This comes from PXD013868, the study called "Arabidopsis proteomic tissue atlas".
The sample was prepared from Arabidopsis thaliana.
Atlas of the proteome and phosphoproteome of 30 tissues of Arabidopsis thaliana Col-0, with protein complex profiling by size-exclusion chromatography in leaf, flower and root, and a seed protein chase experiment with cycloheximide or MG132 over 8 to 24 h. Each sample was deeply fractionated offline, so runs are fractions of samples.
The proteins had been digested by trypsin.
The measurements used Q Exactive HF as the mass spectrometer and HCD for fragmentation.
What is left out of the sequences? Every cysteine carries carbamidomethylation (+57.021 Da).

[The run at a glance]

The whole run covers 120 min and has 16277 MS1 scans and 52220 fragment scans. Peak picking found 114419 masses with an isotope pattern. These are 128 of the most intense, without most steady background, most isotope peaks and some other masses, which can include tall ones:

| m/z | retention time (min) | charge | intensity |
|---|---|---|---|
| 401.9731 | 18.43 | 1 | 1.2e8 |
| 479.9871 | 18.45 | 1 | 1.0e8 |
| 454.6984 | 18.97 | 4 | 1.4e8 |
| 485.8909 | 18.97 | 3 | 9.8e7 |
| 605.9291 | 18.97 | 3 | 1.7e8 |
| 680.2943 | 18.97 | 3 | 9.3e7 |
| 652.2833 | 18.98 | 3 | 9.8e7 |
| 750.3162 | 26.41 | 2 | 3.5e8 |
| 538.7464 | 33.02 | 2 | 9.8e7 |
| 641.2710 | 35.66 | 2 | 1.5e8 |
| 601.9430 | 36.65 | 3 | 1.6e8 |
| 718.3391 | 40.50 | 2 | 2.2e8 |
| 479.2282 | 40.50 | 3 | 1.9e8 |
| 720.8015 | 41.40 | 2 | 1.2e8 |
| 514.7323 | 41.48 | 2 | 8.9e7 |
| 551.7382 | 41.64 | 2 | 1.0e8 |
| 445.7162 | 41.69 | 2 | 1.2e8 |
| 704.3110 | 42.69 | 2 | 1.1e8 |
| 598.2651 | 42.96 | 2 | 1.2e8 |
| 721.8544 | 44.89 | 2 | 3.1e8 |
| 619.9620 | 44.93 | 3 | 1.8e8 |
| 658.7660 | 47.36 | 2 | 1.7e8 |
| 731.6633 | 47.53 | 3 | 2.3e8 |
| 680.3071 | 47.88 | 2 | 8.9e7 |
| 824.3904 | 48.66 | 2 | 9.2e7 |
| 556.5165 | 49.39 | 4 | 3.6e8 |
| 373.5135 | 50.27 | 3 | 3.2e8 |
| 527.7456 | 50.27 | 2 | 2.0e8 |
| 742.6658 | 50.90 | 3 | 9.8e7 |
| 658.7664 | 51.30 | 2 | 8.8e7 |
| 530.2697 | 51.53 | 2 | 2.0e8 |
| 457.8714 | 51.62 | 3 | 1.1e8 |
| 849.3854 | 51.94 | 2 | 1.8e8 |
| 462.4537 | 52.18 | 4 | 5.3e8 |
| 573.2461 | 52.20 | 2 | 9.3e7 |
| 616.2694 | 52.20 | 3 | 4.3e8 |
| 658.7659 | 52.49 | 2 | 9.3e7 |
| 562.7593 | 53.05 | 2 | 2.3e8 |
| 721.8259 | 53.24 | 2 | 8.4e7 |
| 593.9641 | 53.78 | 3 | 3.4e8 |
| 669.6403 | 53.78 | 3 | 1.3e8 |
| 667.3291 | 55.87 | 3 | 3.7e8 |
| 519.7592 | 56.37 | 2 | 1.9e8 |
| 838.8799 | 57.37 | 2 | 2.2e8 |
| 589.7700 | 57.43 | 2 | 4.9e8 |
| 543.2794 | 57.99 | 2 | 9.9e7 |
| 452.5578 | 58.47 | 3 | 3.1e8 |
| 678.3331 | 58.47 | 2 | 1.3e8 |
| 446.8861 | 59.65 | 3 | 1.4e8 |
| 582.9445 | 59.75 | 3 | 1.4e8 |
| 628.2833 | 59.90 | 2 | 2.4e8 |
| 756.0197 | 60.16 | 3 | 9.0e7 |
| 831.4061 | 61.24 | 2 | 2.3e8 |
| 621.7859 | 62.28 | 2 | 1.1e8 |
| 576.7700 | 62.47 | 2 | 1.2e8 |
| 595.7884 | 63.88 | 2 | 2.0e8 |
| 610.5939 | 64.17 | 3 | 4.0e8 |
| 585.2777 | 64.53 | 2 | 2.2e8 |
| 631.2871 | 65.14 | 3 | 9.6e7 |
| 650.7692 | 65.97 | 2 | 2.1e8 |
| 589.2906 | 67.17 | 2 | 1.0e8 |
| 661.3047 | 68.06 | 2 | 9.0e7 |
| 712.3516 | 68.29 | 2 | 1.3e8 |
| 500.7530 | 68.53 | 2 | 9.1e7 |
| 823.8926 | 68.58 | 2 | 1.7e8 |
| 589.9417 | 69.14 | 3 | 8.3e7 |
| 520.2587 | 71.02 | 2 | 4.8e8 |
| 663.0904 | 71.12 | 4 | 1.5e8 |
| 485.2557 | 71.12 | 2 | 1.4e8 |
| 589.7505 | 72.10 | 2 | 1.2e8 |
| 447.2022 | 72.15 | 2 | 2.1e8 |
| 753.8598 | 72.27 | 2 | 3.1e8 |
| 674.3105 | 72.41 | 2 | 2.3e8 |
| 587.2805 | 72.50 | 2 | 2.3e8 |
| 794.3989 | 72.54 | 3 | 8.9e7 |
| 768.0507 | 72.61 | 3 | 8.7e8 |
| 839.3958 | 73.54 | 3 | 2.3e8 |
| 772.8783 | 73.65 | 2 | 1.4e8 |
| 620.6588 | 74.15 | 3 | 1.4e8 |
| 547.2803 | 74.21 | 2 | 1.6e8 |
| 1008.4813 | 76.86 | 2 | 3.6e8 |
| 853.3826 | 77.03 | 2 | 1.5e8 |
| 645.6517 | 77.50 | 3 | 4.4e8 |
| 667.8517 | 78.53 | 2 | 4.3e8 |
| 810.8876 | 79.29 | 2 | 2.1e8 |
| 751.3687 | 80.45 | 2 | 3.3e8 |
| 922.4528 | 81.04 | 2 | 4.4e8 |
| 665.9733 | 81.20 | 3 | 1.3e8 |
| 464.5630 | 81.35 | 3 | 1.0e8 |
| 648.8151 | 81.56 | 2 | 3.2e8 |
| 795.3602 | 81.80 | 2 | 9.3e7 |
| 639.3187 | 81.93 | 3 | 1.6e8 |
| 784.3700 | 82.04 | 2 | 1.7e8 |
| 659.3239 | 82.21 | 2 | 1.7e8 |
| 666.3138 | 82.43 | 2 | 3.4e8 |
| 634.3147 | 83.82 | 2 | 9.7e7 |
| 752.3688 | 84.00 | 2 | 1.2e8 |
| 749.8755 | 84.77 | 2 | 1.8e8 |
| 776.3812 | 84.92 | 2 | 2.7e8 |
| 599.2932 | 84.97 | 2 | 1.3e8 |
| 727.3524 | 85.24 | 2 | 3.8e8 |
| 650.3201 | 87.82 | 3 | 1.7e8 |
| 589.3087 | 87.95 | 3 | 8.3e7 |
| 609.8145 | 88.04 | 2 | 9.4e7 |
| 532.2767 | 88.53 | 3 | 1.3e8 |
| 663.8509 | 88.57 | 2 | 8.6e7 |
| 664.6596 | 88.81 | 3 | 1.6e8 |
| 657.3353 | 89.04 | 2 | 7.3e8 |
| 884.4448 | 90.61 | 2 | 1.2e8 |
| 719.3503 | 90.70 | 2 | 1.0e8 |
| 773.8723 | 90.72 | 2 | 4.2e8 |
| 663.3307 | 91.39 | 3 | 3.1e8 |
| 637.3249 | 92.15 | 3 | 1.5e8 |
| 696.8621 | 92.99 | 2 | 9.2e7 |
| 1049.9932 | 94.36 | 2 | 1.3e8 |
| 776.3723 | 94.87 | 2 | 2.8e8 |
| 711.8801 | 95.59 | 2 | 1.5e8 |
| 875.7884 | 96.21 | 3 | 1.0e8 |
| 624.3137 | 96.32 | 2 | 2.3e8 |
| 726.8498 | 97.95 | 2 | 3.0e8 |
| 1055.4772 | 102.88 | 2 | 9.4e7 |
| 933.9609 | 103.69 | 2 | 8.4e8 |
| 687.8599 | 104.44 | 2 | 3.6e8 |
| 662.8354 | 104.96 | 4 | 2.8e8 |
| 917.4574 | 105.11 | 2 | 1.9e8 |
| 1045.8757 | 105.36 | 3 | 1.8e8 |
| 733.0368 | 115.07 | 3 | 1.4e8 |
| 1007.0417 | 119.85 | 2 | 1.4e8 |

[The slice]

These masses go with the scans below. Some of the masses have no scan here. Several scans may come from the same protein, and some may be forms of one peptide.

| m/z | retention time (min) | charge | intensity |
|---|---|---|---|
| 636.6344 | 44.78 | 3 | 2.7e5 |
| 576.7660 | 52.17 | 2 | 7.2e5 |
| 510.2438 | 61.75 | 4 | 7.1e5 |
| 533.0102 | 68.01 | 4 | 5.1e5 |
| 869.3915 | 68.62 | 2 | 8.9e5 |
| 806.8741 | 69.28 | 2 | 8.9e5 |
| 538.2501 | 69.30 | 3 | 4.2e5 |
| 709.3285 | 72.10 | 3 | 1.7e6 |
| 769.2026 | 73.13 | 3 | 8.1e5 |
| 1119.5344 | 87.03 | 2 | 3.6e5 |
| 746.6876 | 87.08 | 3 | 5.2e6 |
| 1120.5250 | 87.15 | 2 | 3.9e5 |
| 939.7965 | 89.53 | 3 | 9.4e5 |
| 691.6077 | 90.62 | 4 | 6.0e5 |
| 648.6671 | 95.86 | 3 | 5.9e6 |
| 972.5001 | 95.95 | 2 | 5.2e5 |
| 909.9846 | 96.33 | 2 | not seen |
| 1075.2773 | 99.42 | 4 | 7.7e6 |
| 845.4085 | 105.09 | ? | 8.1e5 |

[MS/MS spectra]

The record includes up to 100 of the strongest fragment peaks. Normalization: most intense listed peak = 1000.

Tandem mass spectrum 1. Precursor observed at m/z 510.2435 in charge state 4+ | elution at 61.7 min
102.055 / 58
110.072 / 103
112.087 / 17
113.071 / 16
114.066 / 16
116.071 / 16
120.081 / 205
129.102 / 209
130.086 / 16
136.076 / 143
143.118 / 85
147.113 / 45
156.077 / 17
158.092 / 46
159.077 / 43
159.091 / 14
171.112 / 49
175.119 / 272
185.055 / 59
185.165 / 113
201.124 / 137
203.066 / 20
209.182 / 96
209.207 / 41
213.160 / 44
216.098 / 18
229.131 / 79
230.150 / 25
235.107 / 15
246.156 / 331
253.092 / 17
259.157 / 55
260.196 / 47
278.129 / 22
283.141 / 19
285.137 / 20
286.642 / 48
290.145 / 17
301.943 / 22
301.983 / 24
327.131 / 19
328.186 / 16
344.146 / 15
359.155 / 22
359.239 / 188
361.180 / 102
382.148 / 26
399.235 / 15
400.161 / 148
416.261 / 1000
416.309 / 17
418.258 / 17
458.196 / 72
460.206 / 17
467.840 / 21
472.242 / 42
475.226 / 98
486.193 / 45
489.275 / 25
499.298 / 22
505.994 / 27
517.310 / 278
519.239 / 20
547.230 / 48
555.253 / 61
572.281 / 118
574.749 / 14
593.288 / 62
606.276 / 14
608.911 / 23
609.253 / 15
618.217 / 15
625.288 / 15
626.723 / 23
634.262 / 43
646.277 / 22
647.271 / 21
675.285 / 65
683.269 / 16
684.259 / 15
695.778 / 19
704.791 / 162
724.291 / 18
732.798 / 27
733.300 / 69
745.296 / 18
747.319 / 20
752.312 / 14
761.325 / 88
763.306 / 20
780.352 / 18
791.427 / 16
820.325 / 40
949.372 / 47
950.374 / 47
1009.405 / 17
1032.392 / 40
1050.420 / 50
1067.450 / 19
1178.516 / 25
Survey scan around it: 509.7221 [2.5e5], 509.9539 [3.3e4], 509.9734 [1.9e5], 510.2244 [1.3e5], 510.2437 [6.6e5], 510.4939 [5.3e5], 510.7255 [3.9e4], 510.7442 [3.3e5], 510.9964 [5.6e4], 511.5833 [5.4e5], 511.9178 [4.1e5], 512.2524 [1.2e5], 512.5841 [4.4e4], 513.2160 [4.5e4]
Fragment matches: 175.12 [y1], 246.16 [y2], 359.24 [y3], 416.26 [y4], 517.31 [y5], 259.16 [y5++], 400.16 [b3], 547.23 [b4], 634.26 [b5], 763.31 [b6], 820.33 [b7], 949.37 [b8], 1050.42 [b9], 1178.52 [b10], 647.27 [b11++], 704.79 [b12++], 761.33 [b13++], 158.09 [y1-NH3], 229.13 [y2-NH3], 399.24 [y4-NH3], 499.30 [y5-H2O], 382.15 [b3-H2O], 745.30 [b6-H2O], 1032.39 [b9-H2O], 695.78 [b12-H2O++], 752.31 [b13-H2O++], 235.11 [a2], 519.24 [a4], 505.99 [p-NH3++++], 143.12 [internal-GL-CO], 159.08 [internal-TG], 171.11 [internal-GL], 230.15 [internal-TK], 253.09 [internal-DH], 285.14 [internal-HF], 344.15 [internal-N(deam)DL], 359.16 [internal-KN(deam)D], 460.21 [internal-TKN(deam)D], 472.24 [internal-KN(deam)DL], 102.06 [imm E], 110.07 [imm H], 112.09 [imm R-NH3], 120.08 [imm F], 950.37 [b8 iso1]
ID: FDHFSEGETKN(deam)DLTGLAR (confidence 65%); else something unlisted (confidence 35%)

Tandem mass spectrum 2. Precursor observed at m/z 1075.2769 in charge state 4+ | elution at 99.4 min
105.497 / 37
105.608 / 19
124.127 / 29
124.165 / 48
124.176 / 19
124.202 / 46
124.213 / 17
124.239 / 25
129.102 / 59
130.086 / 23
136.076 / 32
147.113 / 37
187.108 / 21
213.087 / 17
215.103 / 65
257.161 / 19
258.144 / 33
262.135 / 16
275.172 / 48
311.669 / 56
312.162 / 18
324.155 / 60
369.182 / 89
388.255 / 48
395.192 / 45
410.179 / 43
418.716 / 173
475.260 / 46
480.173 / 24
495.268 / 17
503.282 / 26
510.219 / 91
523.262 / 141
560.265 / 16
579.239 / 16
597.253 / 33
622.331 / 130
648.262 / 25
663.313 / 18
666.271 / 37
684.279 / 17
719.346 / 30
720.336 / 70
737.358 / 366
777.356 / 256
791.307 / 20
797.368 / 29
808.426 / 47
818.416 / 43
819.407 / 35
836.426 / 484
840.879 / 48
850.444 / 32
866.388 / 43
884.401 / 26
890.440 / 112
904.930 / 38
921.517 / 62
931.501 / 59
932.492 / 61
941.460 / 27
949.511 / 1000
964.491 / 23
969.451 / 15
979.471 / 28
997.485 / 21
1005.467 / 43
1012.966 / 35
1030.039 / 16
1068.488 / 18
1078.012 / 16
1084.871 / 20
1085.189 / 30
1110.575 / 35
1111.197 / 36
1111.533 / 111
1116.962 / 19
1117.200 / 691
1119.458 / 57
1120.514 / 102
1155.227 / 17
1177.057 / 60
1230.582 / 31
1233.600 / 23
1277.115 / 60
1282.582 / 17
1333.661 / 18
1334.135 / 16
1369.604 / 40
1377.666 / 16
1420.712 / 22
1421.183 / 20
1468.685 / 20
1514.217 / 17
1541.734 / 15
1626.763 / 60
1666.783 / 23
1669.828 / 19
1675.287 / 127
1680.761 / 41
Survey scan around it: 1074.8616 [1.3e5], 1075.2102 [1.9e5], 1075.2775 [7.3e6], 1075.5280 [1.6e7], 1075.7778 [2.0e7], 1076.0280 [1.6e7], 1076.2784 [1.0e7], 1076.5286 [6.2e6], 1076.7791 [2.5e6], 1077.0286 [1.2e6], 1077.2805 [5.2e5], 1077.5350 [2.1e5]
Fragment matches: 147.11 [y1], 275.17 [y2], 388.26 [y3], 503.28 [y4], 663.31 [y5], 720.34 [y6], 777.36 [y7], 890.44 [y8], 1005.47 [y9], 560.27 [y10++], 1282.58 [y11], 1369.60 [y12], 1468.69 [y13], 1680.76 [y15], 840.88 [y15++], 904.93 [y16++], 969.45 [y17++], 1012.97 [y18++], 1120.51 [y20++], 1177.06 [y21++], 1233.60 [y22++], 1277.12 [y23++], 1333.66 [y24++], 1626.76 [y30++], 1675.29 [y31++], 1117.20 [y31+++], 410.18 [b4], 523.26 [b5], 262.14 [b5++], 622.33 [b6], 311.67 [b6++], 737.36 [b7], 369.18 [b7++], 836.43 [b8], 418.72 [b8++], 949.51 [b9], 475.26 [b9++], 1030.04 [b20++], 129.10 [y1-H2O], 130.09 [y1-NH3], 257.16 [y2-H2O], 258.14 [y2-NH3], 1068.49 [y19-NH3++], 1666.78 [y31-NH3++], 719.35 [b7-H2O], 818.42 [b8-H2O], 819.41 [b8-NH3], 931.50 [b9-H2O], 932.49 [b9-NH3], 964.49 [b19-H2O++], 495.27 [a5], 808.43 [a8], 921.52 [a9], 187.11 [internal-VS], 213.09 [internal-PD], 215.10 [internal-VD], 324.16 [internal-PPE], 395.19 [internal-PPEA], 480.17 [internal-SYND], 510.22 [internal-PPEAD], 597.25 [internal-PPEADS], 136.08 [imm Y]
ID: HSNALVDVLPPEADSSISLLSQSEKPDVSYNDIGGCDIQK (confidence 99%)

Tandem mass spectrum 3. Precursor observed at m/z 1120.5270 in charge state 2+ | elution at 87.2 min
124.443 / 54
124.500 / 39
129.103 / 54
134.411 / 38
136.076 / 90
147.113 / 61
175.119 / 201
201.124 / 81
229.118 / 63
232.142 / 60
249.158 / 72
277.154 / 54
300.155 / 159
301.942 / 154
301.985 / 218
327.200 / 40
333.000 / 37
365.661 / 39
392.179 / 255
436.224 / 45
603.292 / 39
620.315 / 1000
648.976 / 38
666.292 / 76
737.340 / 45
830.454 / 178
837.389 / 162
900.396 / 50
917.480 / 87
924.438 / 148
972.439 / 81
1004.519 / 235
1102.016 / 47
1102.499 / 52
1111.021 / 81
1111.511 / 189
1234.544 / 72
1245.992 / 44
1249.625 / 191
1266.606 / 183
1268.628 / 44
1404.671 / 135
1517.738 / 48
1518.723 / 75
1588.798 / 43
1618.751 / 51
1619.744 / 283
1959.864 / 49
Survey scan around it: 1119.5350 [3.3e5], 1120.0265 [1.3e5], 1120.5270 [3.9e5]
Fragment matches: 175.12 [y1], 232.14 [y2], 436.22 [y4], 620.32 [y6], 830.45 [y8], 917.48 [y9], 1004.52 [y10], 1266.61 [y12], 1517.74 [y14], 277.15 [b2], 392.18 [b3], 972.44 [b8], 1234.54 [b10], 1618.75 [b14], 603.29 [y6-NH3], 1102.50 [b9-NH3], 249.16 [a2], 1111.02 [p-NH3++], 201.12 [internal-LS], 229.12 [internal-LD], 136.08 [imm Y], 1619.74 [b14 iso1]
ID: YLDLSENHFDSSPIPSGFGR as its M+2 isotope (confidence 99%)

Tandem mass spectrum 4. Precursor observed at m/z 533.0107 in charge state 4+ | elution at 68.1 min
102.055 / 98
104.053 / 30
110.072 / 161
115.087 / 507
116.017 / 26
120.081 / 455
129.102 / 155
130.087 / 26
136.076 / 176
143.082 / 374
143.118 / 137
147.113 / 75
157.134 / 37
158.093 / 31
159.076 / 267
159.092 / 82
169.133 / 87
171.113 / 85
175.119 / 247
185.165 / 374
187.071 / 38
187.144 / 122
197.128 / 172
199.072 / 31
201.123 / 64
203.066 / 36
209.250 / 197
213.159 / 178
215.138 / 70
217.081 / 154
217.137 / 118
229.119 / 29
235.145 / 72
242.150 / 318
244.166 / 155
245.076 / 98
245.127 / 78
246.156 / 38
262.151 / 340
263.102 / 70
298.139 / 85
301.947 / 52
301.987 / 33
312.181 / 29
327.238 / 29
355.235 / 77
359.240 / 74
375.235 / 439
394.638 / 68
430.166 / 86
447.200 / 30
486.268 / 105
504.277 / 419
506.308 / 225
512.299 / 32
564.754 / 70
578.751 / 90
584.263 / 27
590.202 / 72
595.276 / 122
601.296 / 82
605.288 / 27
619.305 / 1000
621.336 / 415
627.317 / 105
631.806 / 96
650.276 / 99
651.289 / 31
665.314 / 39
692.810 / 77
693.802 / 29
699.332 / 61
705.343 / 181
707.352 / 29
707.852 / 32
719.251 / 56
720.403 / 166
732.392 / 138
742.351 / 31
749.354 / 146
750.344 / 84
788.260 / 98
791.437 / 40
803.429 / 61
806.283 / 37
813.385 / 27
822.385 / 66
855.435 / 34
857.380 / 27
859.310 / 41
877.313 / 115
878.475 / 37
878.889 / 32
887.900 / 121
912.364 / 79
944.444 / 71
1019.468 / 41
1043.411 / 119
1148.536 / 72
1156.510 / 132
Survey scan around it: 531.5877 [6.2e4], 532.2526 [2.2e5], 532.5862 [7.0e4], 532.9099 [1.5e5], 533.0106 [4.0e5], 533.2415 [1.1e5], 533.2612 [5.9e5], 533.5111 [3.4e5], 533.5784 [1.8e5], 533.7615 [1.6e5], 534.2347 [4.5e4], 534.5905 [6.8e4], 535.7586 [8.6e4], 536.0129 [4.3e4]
Fragment matches: 175.12 [y1], 262.15 [y2], 375.24 [y3], 504.28 [y4], 619.31 [y5], 732.39 [y6], 803.43 [y7], 1148.54 [y10], 707.35 [y12++], 822.39 [y14++], 887.90 [y15++], 944.44 [y16++], 143.08 [b2], 242.15 [b3], 355.24 [b4], 601.30 [b6], 813.39 [b15++], 158.09 [y1-NH3], 245.13 [y2-NH3], 486.27 [y4-H2O], 878.89 [y15-H2O++], 115.09 [a2], 327.24 [a4], 143.12 [internal-AV-CO], 171.11 [internal-AV], 185.17 [internal-VL-CO], 199.07 [internal-ES-H2O], 201.12 [internal-LS], 213.16 [internal-VL], 217.08 [internal-ES], 229.12 [internal-ID], 245.08 [internal-DE], 102.06 [imm E], 104.05 [imm M], 110.07 [imm H], 707.85 [y12++ iso1]
ID: AAVLMDDHKESEAIDELSR (confidence 99%)
Apparently also in the isolation window: HEYCESAVDFIAR/3 at m/z 532.91, with 246.16 [y2], 359.24 [y3], 506.31 [y4], 590.20 [b4], 621.34 [y5], 719.25 [b5], 720.40 [y6], 791.44 [y7], 806.28 [b6], 877.31 [b7], 878.48 [y8]

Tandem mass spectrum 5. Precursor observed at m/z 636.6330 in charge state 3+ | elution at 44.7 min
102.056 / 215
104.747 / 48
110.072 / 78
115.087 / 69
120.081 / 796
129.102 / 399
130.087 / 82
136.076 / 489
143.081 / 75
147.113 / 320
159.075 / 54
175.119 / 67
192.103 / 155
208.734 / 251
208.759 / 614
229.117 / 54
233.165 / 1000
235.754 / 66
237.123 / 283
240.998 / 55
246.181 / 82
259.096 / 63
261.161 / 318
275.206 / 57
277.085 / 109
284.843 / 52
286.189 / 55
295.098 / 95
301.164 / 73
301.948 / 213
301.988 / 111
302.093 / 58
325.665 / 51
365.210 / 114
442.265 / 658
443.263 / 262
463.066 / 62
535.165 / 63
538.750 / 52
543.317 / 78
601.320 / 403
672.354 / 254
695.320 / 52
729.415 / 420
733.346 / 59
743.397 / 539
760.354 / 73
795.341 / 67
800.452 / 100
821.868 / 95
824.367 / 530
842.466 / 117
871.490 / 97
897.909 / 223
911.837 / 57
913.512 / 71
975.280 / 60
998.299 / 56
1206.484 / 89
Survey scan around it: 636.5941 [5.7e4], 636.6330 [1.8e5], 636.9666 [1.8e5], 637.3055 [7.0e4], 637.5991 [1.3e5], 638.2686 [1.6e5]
Fragment matches: 147.11 [y1], 442.27 [y4], 543.32 [y5], 695.32 [y12++], 824.37 [y14++], 897.91 [y15++], 261.16 [b2], 129.10 [y1-H2O], 130.09 [y1-NH3], 821.87 [b14-H2O++], 233.17 [a2], 102.06 [imm E], 120.08 [imm F]
ID: LFEETRDEEESTPPTK (confidence 90%)

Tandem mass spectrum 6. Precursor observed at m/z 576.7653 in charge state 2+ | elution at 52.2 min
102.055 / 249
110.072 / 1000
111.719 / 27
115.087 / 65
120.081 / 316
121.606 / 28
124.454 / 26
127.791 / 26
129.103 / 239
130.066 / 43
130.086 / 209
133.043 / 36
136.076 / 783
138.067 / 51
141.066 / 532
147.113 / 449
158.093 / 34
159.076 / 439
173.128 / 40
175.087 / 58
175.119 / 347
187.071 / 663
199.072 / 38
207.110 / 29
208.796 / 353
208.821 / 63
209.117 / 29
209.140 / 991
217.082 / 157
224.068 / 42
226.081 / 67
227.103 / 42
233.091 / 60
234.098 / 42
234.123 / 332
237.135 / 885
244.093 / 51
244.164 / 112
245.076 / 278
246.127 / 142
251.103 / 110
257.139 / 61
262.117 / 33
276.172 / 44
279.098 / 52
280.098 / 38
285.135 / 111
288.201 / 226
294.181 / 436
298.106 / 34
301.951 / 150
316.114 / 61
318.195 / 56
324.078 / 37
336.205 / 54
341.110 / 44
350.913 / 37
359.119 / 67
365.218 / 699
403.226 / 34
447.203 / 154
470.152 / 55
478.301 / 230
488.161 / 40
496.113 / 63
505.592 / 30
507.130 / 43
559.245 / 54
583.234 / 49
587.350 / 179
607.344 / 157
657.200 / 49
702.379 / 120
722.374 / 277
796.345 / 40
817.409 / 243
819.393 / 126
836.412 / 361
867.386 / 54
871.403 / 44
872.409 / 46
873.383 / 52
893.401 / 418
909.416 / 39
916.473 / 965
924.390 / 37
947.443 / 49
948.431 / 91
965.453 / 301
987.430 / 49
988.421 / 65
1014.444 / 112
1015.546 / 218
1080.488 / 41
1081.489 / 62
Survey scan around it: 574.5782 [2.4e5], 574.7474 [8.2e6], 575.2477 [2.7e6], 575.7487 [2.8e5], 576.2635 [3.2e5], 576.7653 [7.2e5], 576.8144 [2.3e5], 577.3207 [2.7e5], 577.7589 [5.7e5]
Fragment matches: 147.11 [y1], 294.18 [y2], 365.22 [y3], 478.30 [y4], 607.34 [y5], 722.37 [y6], 836.41 [y7], 965.45 [y8], 1080.49 [y9], 187.07 [b2], 316.11 [b3], 129.10 [y1-H2O], 130.09 [y1-NH3], 276.17 [y2-H2O], 819.39 [y7-NH3], 947.44 [y8-H2O], 948.43 [y8-NH3], 298.11 [b3-H2O], 657.20 [b6-NH3], 159.08 [a2], 341.11 [internal-DEN-H2O], 359.12 [internal-DEN], 488.16 [internal-ENDE], 102.06 [imm E], 120.08 [imm F], 1081.49 [y9 iso1]
ID: ADENDEIAFK as its M+1 isotope (confidence 99%)

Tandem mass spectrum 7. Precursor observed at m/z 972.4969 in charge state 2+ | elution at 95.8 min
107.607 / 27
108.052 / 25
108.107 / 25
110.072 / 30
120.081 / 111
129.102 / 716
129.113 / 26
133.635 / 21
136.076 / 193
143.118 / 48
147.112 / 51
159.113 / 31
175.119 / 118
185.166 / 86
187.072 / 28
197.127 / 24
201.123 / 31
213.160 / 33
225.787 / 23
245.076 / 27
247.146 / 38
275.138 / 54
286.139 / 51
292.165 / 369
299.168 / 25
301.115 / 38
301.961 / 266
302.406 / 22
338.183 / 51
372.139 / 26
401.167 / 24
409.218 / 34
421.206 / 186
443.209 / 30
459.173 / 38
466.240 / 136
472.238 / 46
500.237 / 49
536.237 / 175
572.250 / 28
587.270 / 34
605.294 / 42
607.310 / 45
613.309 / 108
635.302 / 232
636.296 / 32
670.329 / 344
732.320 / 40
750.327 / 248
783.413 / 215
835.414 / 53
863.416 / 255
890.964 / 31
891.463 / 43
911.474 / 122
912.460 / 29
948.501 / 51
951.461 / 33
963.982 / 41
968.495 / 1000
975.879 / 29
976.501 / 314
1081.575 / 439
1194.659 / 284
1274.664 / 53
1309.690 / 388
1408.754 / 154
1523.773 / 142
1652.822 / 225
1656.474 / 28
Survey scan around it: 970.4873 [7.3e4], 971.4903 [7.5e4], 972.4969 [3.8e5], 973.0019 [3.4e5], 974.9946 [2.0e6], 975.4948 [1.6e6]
Fragment matches: 175.12 [y1], 338.18 [y2], 409.22 [y3], 466.24 [y4], 613.31 [y5], 670.33 [y6], 783.41 [y7], 911.47 [y8], 968.50 [y9], 1081.58 [y10], 1194.66 [y11], 1309.69 [y12], 1408.75 [y13], 1523.77 [y14], 1652.82 [y15], 890.96 [y16++], 292.17 [b2], 421.21 [b3], 536.24 [b4], 635.30 [b5], 750.33 [b6], 863.42 [b7], 976.50 [b8], 1274.66 [b11], 951.46 [y9-NH3], 275.14 [b2-NH3], 732.32 [b6-H2O], 607.31 [a5], 835.41 [a7], 948.50 [a8], 963.98 [p-NH3++], 245.08 [internal-ED], 299.17 [internal-IGQ], 443.21 [internal-DVDL], 459.17 [internal-EDVD], 472.24 [internal-KEDV], 120.08 [imm F], 129.11 [imm R], 136.08 [imm Y], 891.46 [y16++ iso1]
ID: YKEDVDLIGQLGFGAYR (confidence 99%)

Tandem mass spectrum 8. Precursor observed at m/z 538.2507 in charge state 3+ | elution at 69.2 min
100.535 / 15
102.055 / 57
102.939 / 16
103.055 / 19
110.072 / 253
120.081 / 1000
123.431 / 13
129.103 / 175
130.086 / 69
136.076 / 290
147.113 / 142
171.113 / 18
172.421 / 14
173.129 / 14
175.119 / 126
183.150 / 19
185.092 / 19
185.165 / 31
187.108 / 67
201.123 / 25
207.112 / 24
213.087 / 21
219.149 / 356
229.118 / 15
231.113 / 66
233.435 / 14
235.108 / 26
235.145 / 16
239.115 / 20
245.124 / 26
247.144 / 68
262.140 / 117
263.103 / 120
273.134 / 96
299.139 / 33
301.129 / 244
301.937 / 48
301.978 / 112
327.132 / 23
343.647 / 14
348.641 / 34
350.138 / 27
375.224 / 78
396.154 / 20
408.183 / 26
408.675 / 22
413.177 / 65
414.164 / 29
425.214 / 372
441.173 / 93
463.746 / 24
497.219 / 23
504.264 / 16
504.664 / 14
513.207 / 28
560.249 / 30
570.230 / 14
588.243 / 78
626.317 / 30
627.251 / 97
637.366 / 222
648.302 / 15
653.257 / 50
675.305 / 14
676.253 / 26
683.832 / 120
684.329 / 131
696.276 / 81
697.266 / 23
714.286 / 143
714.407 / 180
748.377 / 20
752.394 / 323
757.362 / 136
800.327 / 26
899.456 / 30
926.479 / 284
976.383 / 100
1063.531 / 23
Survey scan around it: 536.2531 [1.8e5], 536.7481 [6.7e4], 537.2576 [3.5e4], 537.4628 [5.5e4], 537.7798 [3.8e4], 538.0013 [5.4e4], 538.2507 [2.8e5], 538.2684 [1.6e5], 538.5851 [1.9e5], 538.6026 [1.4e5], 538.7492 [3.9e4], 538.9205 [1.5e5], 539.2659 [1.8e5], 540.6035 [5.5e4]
Fragment matches: 175.12 [y1], 425.21 [y3], 637.37 [y5], 752.39 [y6], 899.46 [y7], 301.13 [b2], 513.21 [b4], 627.25 [b5], 714.29 [b6], 976.38 [b8], 245.12 [y2-NH3], 408.18 [y3-NH3], 648.30 [y11-NH3++], 696.28 [b6-H2O], 348.64 [b6-H2O++], 273.13 [a2], 185.09 [internal-PD-CO], 207.11 [internal-SF-CO], 213.09 [internal-PD], 235.11 [internal-SF], 263.10 [internal-FD], 327.13 [internal-PDN], 414.16 [internal-PDNS], 676.25 [internal-PDNSFD], 110.07 [imm H], 120.08 [imm F], 136.08 [imm Y]
ID: HYPDNSFDVIYSR (confidence 99%)
Apparently also in the isolation window: VFDSTHPDPLELDK/3 at m/z 538.27, with 147.11 [y1], 247.14 [b2], 262.14 [y2], 375.22 [y3], 504.26 [y4], 714.41 [y6], 926.48 [y8]

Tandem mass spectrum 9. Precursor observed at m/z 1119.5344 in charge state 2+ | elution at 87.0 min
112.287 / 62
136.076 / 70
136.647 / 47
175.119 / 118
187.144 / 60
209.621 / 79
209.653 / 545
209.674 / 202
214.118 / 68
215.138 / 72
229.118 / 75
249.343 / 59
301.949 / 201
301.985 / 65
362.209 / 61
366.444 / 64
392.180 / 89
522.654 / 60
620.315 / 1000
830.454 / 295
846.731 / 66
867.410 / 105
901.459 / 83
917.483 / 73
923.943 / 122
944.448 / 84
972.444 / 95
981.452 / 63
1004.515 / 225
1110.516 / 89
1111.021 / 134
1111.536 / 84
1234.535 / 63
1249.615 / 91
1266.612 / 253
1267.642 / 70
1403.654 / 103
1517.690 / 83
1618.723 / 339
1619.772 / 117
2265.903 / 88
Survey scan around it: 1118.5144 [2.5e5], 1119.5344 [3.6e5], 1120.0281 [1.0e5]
Fragment matches: 175.12 [y1], 620.32 [y6], 830.45 [y8], 917.48 [y9], 1004.52 [y10], 1266.61 [y12], 1403.65 [y13], 1517.69 [y14], 867.41 [y16++], 923.94 [y17++], 981.45 [y18++], 392.18 [b3], 972.44 [b8], 1234.54 [b10], 1618.72 [b14], 944.45 [a8], 1110.52 [p-H2O++], 1111.02 [p-NH3++], 229.12 [internal-LD], 136.08 [imm Y]
ID: YLDLSENHFDSSPIPSGFGR (confidence 90%)

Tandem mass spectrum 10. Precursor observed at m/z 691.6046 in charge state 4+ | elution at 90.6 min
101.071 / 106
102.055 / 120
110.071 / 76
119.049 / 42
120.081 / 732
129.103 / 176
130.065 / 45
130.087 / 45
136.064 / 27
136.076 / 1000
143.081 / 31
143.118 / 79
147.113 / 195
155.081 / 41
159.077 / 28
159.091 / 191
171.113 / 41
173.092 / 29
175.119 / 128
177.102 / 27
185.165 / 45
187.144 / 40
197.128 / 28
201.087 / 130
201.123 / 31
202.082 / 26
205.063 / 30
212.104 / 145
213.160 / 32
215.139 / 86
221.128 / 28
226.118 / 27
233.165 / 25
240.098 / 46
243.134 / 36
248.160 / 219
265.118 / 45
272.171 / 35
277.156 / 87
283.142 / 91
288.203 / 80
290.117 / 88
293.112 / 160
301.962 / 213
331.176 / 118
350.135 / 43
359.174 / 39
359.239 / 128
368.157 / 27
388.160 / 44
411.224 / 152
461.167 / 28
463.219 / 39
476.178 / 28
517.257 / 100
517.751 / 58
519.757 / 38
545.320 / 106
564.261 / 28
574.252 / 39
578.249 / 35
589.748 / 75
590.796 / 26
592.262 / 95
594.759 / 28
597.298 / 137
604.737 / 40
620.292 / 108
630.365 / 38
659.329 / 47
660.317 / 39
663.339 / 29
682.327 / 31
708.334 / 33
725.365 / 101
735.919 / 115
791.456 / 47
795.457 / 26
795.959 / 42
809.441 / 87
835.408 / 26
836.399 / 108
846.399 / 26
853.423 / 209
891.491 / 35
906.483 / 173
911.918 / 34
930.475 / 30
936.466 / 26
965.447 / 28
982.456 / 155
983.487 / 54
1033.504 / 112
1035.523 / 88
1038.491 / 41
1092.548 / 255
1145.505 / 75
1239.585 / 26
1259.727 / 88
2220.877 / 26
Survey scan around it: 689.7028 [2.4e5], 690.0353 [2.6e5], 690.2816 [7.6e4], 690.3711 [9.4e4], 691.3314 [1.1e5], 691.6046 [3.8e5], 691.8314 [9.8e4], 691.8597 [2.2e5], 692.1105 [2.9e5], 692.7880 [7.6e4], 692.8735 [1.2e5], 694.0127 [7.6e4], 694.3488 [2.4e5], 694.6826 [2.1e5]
Fragment matches: 147.11 [y1], 248.16 [y2], 411.22 [y3], 597.30 [y4], 725.37 [y5], 853.42 [y6], 982.46 [y7], 1145.51 [y8], 202.08 [b2], 388.16 [b3], 545.32 [b9++], 1259.73 [b11], 630.37 [b11++], 735.92 [b14++], 809.44 [b15++], 129.10 [y1-H2O], 130.09 [y1-NH3], 708.33 [y5-NH3], 835.41 [y6-H2O], 836.40 [y6-NH3], 965.45 [y7-NH3], 564.26 [y8-H2O++], 620.29 [b5-H2O], 143.12 [internal-VA-CO], 155.08 [internal-PG], 171.11 [internal-VA], 185.17 [internal-LV-CO], 212.10 [internal-PGG], 213.16 [internal-LV], 226.12 [internal-APG], 265.12 [internal-YT], 283.14 [internal-APGG], 293.11 [internal-YE], 359.17 [internal-PGGF], 101.07 [imm Q], 102.06 [imm E], 110.07 [imm H], 120.08 [imm F], 136.08 [imm Y], 159.09 [imm W]
ID: NSWLHKPILVAPGGFYEQQWYTK as its M+1 isotope (confidence 99%)

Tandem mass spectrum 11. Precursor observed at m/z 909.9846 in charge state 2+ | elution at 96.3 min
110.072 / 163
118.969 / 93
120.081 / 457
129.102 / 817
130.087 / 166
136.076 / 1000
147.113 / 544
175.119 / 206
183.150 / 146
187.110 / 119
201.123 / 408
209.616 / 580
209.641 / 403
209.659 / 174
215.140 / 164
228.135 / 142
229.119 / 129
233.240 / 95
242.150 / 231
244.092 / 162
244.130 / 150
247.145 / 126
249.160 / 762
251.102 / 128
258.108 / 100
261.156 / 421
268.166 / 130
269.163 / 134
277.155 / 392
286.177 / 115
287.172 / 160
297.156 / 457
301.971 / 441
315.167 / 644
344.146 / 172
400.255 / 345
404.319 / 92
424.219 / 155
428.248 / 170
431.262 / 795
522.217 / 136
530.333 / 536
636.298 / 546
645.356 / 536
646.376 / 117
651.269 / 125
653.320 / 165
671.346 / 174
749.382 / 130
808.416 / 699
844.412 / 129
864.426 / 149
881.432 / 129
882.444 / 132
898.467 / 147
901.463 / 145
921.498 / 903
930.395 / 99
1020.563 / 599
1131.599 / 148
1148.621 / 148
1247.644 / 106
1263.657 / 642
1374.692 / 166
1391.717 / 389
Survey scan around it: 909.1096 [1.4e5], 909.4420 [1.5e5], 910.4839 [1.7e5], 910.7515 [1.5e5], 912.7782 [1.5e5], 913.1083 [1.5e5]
Fragment matches: 147.11 [y1], 431.26 [y4], 530.33 [y5], 645.36 [y6], 808.42 [y7], 921.50 [y8], 1020.56 [y9], 1148.62 [y10], 1263.66 [y11], 1391.72 [y12], 228.14 [b3], 315.17 [b4], 428.25 [b5], 671.35 [b7], 898.47 [b9], 129.10 [y1-H2O], 130.09 [y1-NH3], 1131.60 [y10-NH3], 1374.69 [y12-NH3], 297.16 [b4-H2O], 653.32 [b7-H2O], 881.43 [b9-NH3], 287.17 [a4], 400.26 [a5], 901.46 [p-NH3++], 201.12 [internal-SL], 242.15 [internal-LQ], 244.09 [internal-QD], 249.16 [internal-IY-CO], 277.16 [internal-IY], 136.08 [imm Y]
ID: IGGSLQDQVIYDVGNLK (confidence 98%)

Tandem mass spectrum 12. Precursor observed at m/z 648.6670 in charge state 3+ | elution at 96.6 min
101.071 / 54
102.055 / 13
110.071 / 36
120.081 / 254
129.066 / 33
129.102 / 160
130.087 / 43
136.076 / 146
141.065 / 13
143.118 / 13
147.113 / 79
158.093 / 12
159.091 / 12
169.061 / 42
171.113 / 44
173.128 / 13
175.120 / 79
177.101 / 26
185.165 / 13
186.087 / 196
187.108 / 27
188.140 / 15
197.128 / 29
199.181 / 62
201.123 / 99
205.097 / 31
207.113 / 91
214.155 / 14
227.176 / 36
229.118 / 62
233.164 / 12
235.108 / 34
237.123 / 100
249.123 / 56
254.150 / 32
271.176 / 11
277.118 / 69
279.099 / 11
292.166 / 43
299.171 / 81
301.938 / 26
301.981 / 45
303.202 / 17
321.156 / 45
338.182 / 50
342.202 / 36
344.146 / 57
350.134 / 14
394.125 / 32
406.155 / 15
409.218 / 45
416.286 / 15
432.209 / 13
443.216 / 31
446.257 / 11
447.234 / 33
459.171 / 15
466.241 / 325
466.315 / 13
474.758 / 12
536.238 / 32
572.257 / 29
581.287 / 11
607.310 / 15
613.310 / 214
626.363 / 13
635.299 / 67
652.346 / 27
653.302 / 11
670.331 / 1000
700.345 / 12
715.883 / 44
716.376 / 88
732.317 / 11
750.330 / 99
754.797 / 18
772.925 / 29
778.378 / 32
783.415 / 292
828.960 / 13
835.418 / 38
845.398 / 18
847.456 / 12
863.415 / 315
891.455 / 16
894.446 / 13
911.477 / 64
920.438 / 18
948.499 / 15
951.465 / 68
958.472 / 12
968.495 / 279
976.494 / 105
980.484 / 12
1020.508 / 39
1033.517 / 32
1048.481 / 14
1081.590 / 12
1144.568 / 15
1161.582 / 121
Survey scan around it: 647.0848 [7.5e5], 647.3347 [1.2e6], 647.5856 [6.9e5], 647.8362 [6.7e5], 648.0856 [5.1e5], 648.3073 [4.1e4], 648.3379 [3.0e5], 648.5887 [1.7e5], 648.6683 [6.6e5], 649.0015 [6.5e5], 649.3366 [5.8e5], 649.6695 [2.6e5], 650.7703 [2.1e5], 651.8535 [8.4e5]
Same neutral mass as scan 7, at another charge. Shared peaks include scan 7's y3, y4, y5, y6, y7, y8, y9 and y10.
Fragment matches: 175.12 [y1], 338.18 [y2], 409.22 [y3], 466.24 [y4], 613.31 [y5], 670.33 [y6], 783.42 [y7], 911.48 [y8], 968.50 [y9], 1081.59 [y10], 292.17 [b2], 536.24 [b4], 635.30 [b5], 750.33 [b6], 863.42 [b7], 432.21 [b7++], 976.49 [b8], 1033.52 [b9], 1161.58 [b10], 581.29 [b10++], 158.09 [y1-NH3], 321.16 [y2-NH3], 653.30 [y6-NH3], 894.45 [y8-NH3], 951.47 [y9-NH3], 732.32 [b6-H2O], 845.40 [b7-H2O], 1144.57 [b10-NH3], 607.31 [a5], 835.42 [a7], 948.50 [a8], 129.07 [internal-GA], 143.12 [internal-IG-CO], 171.11 [internal-IG], 177.10 [internal-GF-CO], 186.09 [internal-GQ], 199.18 [internal-LI-CO], 201.12 [internal-DL-CO], 205.10 [internal-GF], 207.11 [internal-AY-CO], 227.18 [internal-LI], 229.12 [internal-DL], 235.11 [internal-AY], 299.17 [internal-IGQ], 342.20 [internal-DLI], 344.15 [internal-EDV], 443.22 [internal-DVDL], 459.17 [internal-EDVD], 101.07 [imm Q], 102.06 [imm E], 120.08 [imm F], 136.08 [imm Y]
ID: YKEDVDLIGQLGFGAYR (confidence 98%)

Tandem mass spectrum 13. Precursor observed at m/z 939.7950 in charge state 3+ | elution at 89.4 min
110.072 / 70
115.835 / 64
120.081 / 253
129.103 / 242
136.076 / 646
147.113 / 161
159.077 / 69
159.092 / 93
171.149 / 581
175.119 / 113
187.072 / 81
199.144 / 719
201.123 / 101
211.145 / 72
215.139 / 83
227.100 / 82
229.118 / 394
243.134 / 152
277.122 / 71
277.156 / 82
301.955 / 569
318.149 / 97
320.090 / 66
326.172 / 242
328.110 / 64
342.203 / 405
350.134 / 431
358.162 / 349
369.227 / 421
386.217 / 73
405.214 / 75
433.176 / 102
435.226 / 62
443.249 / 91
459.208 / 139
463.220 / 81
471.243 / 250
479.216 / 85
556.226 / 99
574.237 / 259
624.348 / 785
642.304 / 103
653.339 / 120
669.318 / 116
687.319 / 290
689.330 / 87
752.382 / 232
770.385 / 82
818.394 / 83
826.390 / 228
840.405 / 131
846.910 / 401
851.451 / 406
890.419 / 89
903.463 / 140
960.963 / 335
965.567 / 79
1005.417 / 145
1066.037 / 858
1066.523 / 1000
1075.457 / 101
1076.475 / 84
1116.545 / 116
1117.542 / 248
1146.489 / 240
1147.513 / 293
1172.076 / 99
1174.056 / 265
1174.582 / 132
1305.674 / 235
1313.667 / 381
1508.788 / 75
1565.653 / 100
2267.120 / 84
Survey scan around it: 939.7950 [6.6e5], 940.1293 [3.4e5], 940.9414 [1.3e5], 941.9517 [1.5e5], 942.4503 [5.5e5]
Fragment matches: 175.12 [y1], 369.23 [y3], 624.35 [y6], 1305.67 [y12], 653.34 [y12++], 818.39 [y16++], 846.91 [y17++], 903.46 [y18++], 960.96 [y19++], 1066.04 [y21++], 1116.55 [y22++], 1174.06 [y23++], 229.12 [b2], 342.20 [b3], 471.24 [b4], 687.32 [b6], 669.32 [b6-H2O], 201.12 [a2], 443.25 [a4], 326.17 [internal-PID], 358.16 [internal-DLE], 459.21 [internal-LEDT], 110.07 [imm H], 136.08 [imm Y]
ID: LDLEDTPIDIGGSADGPHYNIPSAPPR (confidence 99%)

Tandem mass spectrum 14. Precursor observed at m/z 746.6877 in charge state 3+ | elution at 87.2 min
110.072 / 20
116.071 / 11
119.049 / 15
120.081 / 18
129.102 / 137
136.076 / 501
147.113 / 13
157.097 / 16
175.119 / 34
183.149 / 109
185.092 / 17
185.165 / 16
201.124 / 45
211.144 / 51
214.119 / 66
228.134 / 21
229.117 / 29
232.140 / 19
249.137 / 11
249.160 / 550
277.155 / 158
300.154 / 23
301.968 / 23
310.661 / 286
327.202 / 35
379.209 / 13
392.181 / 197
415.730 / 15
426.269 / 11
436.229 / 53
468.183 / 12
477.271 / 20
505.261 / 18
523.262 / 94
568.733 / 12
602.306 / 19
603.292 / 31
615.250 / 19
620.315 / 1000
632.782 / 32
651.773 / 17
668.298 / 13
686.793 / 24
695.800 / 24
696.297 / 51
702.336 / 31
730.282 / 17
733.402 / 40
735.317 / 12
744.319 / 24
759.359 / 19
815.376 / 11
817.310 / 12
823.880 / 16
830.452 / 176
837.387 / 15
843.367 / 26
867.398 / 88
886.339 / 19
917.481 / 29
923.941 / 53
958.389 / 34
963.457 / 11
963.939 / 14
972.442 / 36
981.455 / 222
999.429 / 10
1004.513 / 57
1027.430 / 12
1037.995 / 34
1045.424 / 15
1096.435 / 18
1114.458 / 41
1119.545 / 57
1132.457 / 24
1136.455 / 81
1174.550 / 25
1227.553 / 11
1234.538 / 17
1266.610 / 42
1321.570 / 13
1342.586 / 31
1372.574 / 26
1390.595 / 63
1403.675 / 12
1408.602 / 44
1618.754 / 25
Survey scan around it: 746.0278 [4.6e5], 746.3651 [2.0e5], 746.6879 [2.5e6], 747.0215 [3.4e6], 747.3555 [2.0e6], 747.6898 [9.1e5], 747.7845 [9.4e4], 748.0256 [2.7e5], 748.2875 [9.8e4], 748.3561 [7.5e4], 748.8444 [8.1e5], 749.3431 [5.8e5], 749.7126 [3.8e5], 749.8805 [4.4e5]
The same neutral mass as scan 9, in a different charge state and at about the same time. Shared peaks include that scan's y8, y9, y10, y12, y13, y16++, y17++ and y18++.
Fragment matches: 175.12 [y1], 232.14 [y2], 379.21 [y3], 436.23 [y4], 523.26 [y5], 620.32 [y6], 310.66 [y6++], 733.40 [y7], 830.45 [y8], 415.73 [y8++], 917.48 [y9], 1004.51 [y10], 1119.55 [y11], 1266.61 [y12], 1403.68 [y13], 702.34 [y13++], 759.36 [y14++], 823.88 [y15++], 867.40 [y16++], 923.94 [y17++], 981.46 [y18++], 1038.00 [y19++], 277.16 [b2], 392.18 [b3], 505.26 [b4], 972.44 [b8], 1234.54 [b10], 1321.57 [b11], 1408.60 [b12], 602.31 [y6-H2O], 603.29 [y6-NH3], 815.38 [y15-NH3++], 1390.60 [b12-H2O], 695.80 [b12-H2O++], 696.30 [b12-NH3++], 744.32 [b13-H2O++], 249.16 [a2], 477.27 [a4], 157.10 [internal-SP-CO], 183.15 [internal-PI-CO], 185.09 [internal-SP], 201.12 [internal-LS], 211.14 [internal-PI], 229.12 [internal-LD], 468.18 [internal-SENH], 110.07 [imm H], 120.08 [imm F], 136.08 [imm Y]
ID: YLDLSENHFDSSPIPSGFGR (confidence 99%)

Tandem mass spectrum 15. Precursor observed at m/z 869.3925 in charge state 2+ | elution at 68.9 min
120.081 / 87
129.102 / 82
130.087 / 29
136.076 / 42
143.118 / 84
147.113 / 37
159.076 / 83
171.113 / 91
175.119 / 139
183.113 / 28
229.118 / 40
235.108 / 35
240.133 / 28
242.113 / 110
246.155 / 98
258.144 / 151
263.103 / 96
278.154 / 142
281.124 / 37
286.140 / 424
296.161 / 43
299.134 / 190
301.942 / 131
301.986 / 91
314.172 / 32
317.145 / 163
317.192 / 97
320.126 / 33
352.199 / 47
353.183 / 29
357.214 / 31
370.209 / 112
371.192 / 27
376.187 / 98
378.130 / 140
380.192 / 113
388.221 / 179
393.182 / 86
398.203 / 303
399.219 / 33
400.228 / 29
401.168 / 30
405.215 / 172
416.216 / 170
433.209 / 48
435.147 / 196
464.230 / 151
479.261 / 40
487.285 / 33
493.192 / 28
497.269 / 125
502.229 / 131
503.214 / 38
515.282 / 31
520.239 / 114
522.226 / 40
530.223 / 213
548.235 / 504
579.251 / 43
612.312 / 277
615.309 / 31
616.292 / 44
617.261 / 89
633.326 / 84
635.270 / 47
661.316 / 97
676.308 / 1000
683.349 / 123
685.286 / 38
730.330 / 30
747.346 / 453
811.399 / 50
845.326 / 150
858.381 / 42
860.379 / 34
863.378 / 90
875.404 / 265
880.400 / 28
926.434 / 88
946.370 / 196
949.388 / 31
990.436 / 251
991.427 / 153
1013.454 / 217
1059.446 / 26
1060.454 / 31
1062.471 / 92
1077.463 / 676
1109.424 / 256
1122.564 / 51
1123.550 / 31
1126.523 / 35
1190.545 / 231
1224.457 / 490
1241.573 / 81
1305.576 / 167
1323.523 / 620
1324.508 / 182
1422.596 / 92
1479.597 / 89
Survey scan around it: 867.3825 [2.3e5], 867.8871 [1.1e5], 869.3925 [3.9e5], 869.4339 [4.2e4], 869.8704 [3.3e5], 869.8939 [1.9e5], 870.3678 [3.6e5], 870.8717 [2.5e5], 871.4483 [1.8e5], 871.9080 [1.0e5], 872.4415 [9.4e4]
Fragment matches: 175.12 [y1], 246.16 [y2], 317.19 [y3], 464.23 [y4], 579.25 [y5], 676.31 [y6], 747.35 [y7], 875.40 [y8], 990.44 [y9], 1077.46 [y10], 1190.55 [y11], 1305.58 [y12], 171.11 [b2], 286.14 [b3], 433.21 [b4], 548.24 [b5], 661.32 [b6], 863.38 [b8], 991.43 [b9], 1062.47 [b10], 400.23 [y4-CH4SO], 612.31 [y6-CH4SO], 683.35 [y7-CH4SO], 858.38 [y8-NH3], 926.43 [y9-CH4SO], 1059.45 [y10-H2O], 1241.57 [y12-CH4SO], 530.22 [b5-H2O], 143.12 [a2], 258.14 [a3], 405.22 [a4], 520.24 [a5], 633.33 [a6], 860.38 [p-H2O++], 229.12 [internal-DL], 235.11 [internal-DF-CO], 263.10 [internal-DF], 320.13 [internal-GDF], 376.19 [internal-FDL], 378.13 [internal-DFD], 435.15 [internal-GDFD], 120.08 [imm F], 1060.45 [y10-H2O iso1]
ID: IGDFDLSDQAPDM(ox)AAR (confidence 99%)
Apparently also in the isolation window: GTTGVVDYTCYEDMK/2 at m/z 869.87, with 147.11 [y1], 159.08 [b2], 278.15 [y2], 317.15 [b4], 393.18 [y3], 416.22 [b5], 515.28 [b6], 522.23 [y4], 685.29 [y5], 946.37 [y7], 1109.42 [y8], 1224.46 [y9], 1323.52 [y10], 1422.60 [y11]

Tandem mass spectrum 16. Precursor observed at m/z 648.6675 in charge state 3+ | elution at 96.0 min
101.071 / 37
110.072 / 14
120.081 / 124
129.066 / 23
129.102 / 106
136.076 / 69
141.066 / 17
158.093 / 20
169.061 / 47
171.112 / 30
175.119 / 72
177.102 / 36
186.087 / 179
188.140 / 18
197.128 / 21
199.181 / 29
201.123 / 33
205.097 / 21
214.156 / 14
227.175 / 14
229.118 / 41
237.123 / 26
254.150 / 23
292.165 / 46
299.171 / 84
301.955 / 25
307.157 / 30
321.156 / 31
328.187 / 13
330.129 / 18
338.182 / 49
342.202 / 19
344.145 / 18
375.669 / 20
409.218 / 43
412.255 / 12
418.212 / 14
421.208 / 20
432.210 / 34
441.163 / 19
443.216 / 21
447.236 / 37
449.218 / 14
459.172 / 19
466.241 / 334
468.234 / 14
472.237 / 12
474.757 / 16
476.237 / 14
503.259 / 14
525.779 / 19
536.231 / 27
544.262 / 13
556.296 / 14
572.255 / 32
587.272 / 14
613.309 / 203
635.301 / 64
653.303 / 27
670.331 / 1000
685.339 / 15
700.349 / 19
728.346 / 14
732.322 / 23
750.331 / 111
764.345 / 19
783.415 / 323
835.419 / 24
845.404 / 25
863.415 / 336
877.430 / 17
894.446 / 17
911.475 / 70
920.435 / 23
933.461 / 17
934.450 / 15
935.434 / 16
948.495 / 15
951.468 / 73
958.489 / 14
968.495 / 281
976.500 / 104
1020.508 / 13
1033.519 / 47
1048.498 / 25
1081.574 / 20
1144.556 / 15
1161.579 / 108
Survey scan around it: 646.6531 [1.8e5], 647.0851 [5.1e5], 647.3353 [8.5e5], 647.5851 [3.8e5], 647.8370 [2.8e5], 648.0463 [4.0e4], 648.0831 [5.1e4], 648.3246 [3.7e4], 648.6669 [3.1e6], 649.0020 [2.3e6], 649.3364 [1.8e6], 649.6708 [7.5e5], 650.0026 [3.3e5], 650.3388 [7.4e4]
The same neutral mass as scan 7, at another charge and at about the same time. Recurring here: scan 7's y3, y4, y5, y6, y7, y8, y9 and y10.
Fragment matches: 175.12 [y1], 338.18 [y2], 409.22 [y3], 466.24 [y4], 613.31 [y5], 307.16 [y5++], 670.33 [y6], 783.42 [y7], 911.48 [y8], 968.50 [y9], 1081.57 [y10], 292.17 [b2], 421.21 [b3], 536.23 [b4], 635.30 [b5], 750.33 [b6], 375.67 [b6++], 863.42 [b7], 432.21 [b7++], 976.50 [b8], 1033.52 [b9], 1161.58 [b10], 158.09 [y1-NH3], 321.16 [y2-NH3], 449.22 [y4-NH3], 653.30 [y6-NH3], 894.45 [y8-NH3], 951.47 [y9-NH3], 476.24 [y9-NH3++], 732.32 [b6-H2O], 845.40 [b7-H2O], 958.49 [b8-H2O], 1144.56 [b10-NH3], 835.42 [a7], 129.07 [internal-GA], 171.11 [internal-IG], 177.10 [internal-GF-CO], 186.09 [internal-GQ], 199.18 [internal-LI-CO], 201.12 [internal-DL-CO], 205.10 [internal-GF], 227.18 [internal-LI], 229.12 [internal-DL], 299.17 [internal-IGQ], 328.19 [internal-VDL], 330.13 [internal-DVD], 342.20 [internal-DLI], 344.15 [internal-EDV], 412.26 [internal-LIGQ], 443.22 [internal-DVDL], 459.17 [internal-EDVD], 472.24 [internal-KEDV], 101.07 [imm Q], 120.08 [imm F], 136.08 [imm Y]
ID: YKEDVDLIGQLGFGAYR (confidence 98%)

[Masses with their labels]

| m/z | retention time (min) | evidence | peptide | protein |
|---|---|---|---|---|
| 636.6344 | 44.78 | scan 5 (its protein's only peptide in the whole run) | LFEETRDEEESTPPTK | IAA2 (rests on one peptide) |
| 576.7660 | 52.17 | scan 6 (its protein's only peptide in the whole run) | ADENDEIAFK as its M+1 isotope | hypothetical protein (A0A7G2F6V5) (rests on one peptide) |
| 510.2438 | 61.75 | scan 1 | FDHFSEGETKN(deam)DLTGLAR (uncertain) | VHA-D, if the peptide is right |
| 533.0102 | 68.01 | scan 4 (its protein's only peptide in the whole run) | AAVLMDDHKESEAIDELSR | ETO1 (rests on one peptide) |
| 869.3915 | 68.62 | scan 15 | IGDFDLSDQAPDM(ox)AAR | a variant or close relative of CARK1 |
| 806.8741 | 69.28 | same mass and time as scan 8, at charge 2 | HYPDNSFDVIYSR | NMT1 |
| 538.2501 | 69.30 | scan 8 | HYPDNSFDVIYSR | NMT1 |
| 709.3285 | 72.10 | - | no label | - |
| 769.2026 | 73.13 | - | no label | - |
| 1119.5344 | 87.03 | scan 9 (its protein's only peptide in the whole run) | YLDLSENHFDSSPIPSGFGR | RLP54 (rests on one peptide) |
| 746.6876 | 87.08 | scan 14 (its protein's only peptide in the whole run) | YLDLSENHFDSSPIPSGFGR | RLP54 (rests on one peptide) |
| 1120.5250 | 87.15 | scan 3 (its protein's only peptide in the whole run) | YLDLSENHFDSSPIPSGFGR as its M+2 isotope | RLP54 (rests on one peptide) |
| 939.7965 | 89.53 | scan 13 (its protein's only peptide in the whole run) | LDLEDTPIDIGGSADGPHYNIPSAPPR | F17A17.13 (rests on one peptide) |
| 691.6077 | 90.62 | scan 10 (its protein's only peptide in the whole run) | NSWLHKPILVAPGGFYEQQWYTK as its M+1 isotope | At5g07830 (rests on one peptide) |
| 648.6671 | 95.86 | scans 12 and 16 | YKEDVDLIGQLGFGAYR | BGLU42 |
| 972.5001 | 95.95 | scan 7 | YKEDVDLIGQLGFGAYR | BGLU42 |
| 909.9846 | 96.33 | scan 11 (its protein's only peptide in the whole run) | IGGSLQDQVIYDVGNLK | At5g07830 (rests on one peptide) |
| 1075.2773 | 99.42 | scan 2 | HSNALVDVLPPEADSSISLLSQSEKPDVSYNDIGGCDIQK | RPT3 |
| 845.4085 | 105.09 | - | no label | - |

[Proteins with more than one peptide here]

- Scans 10 and 11: 2 peptides of Heparanase-like protein 1 (At5g07830, Q9FF10). These scans cover residues 96-112 and 233-255 of its 543 residues.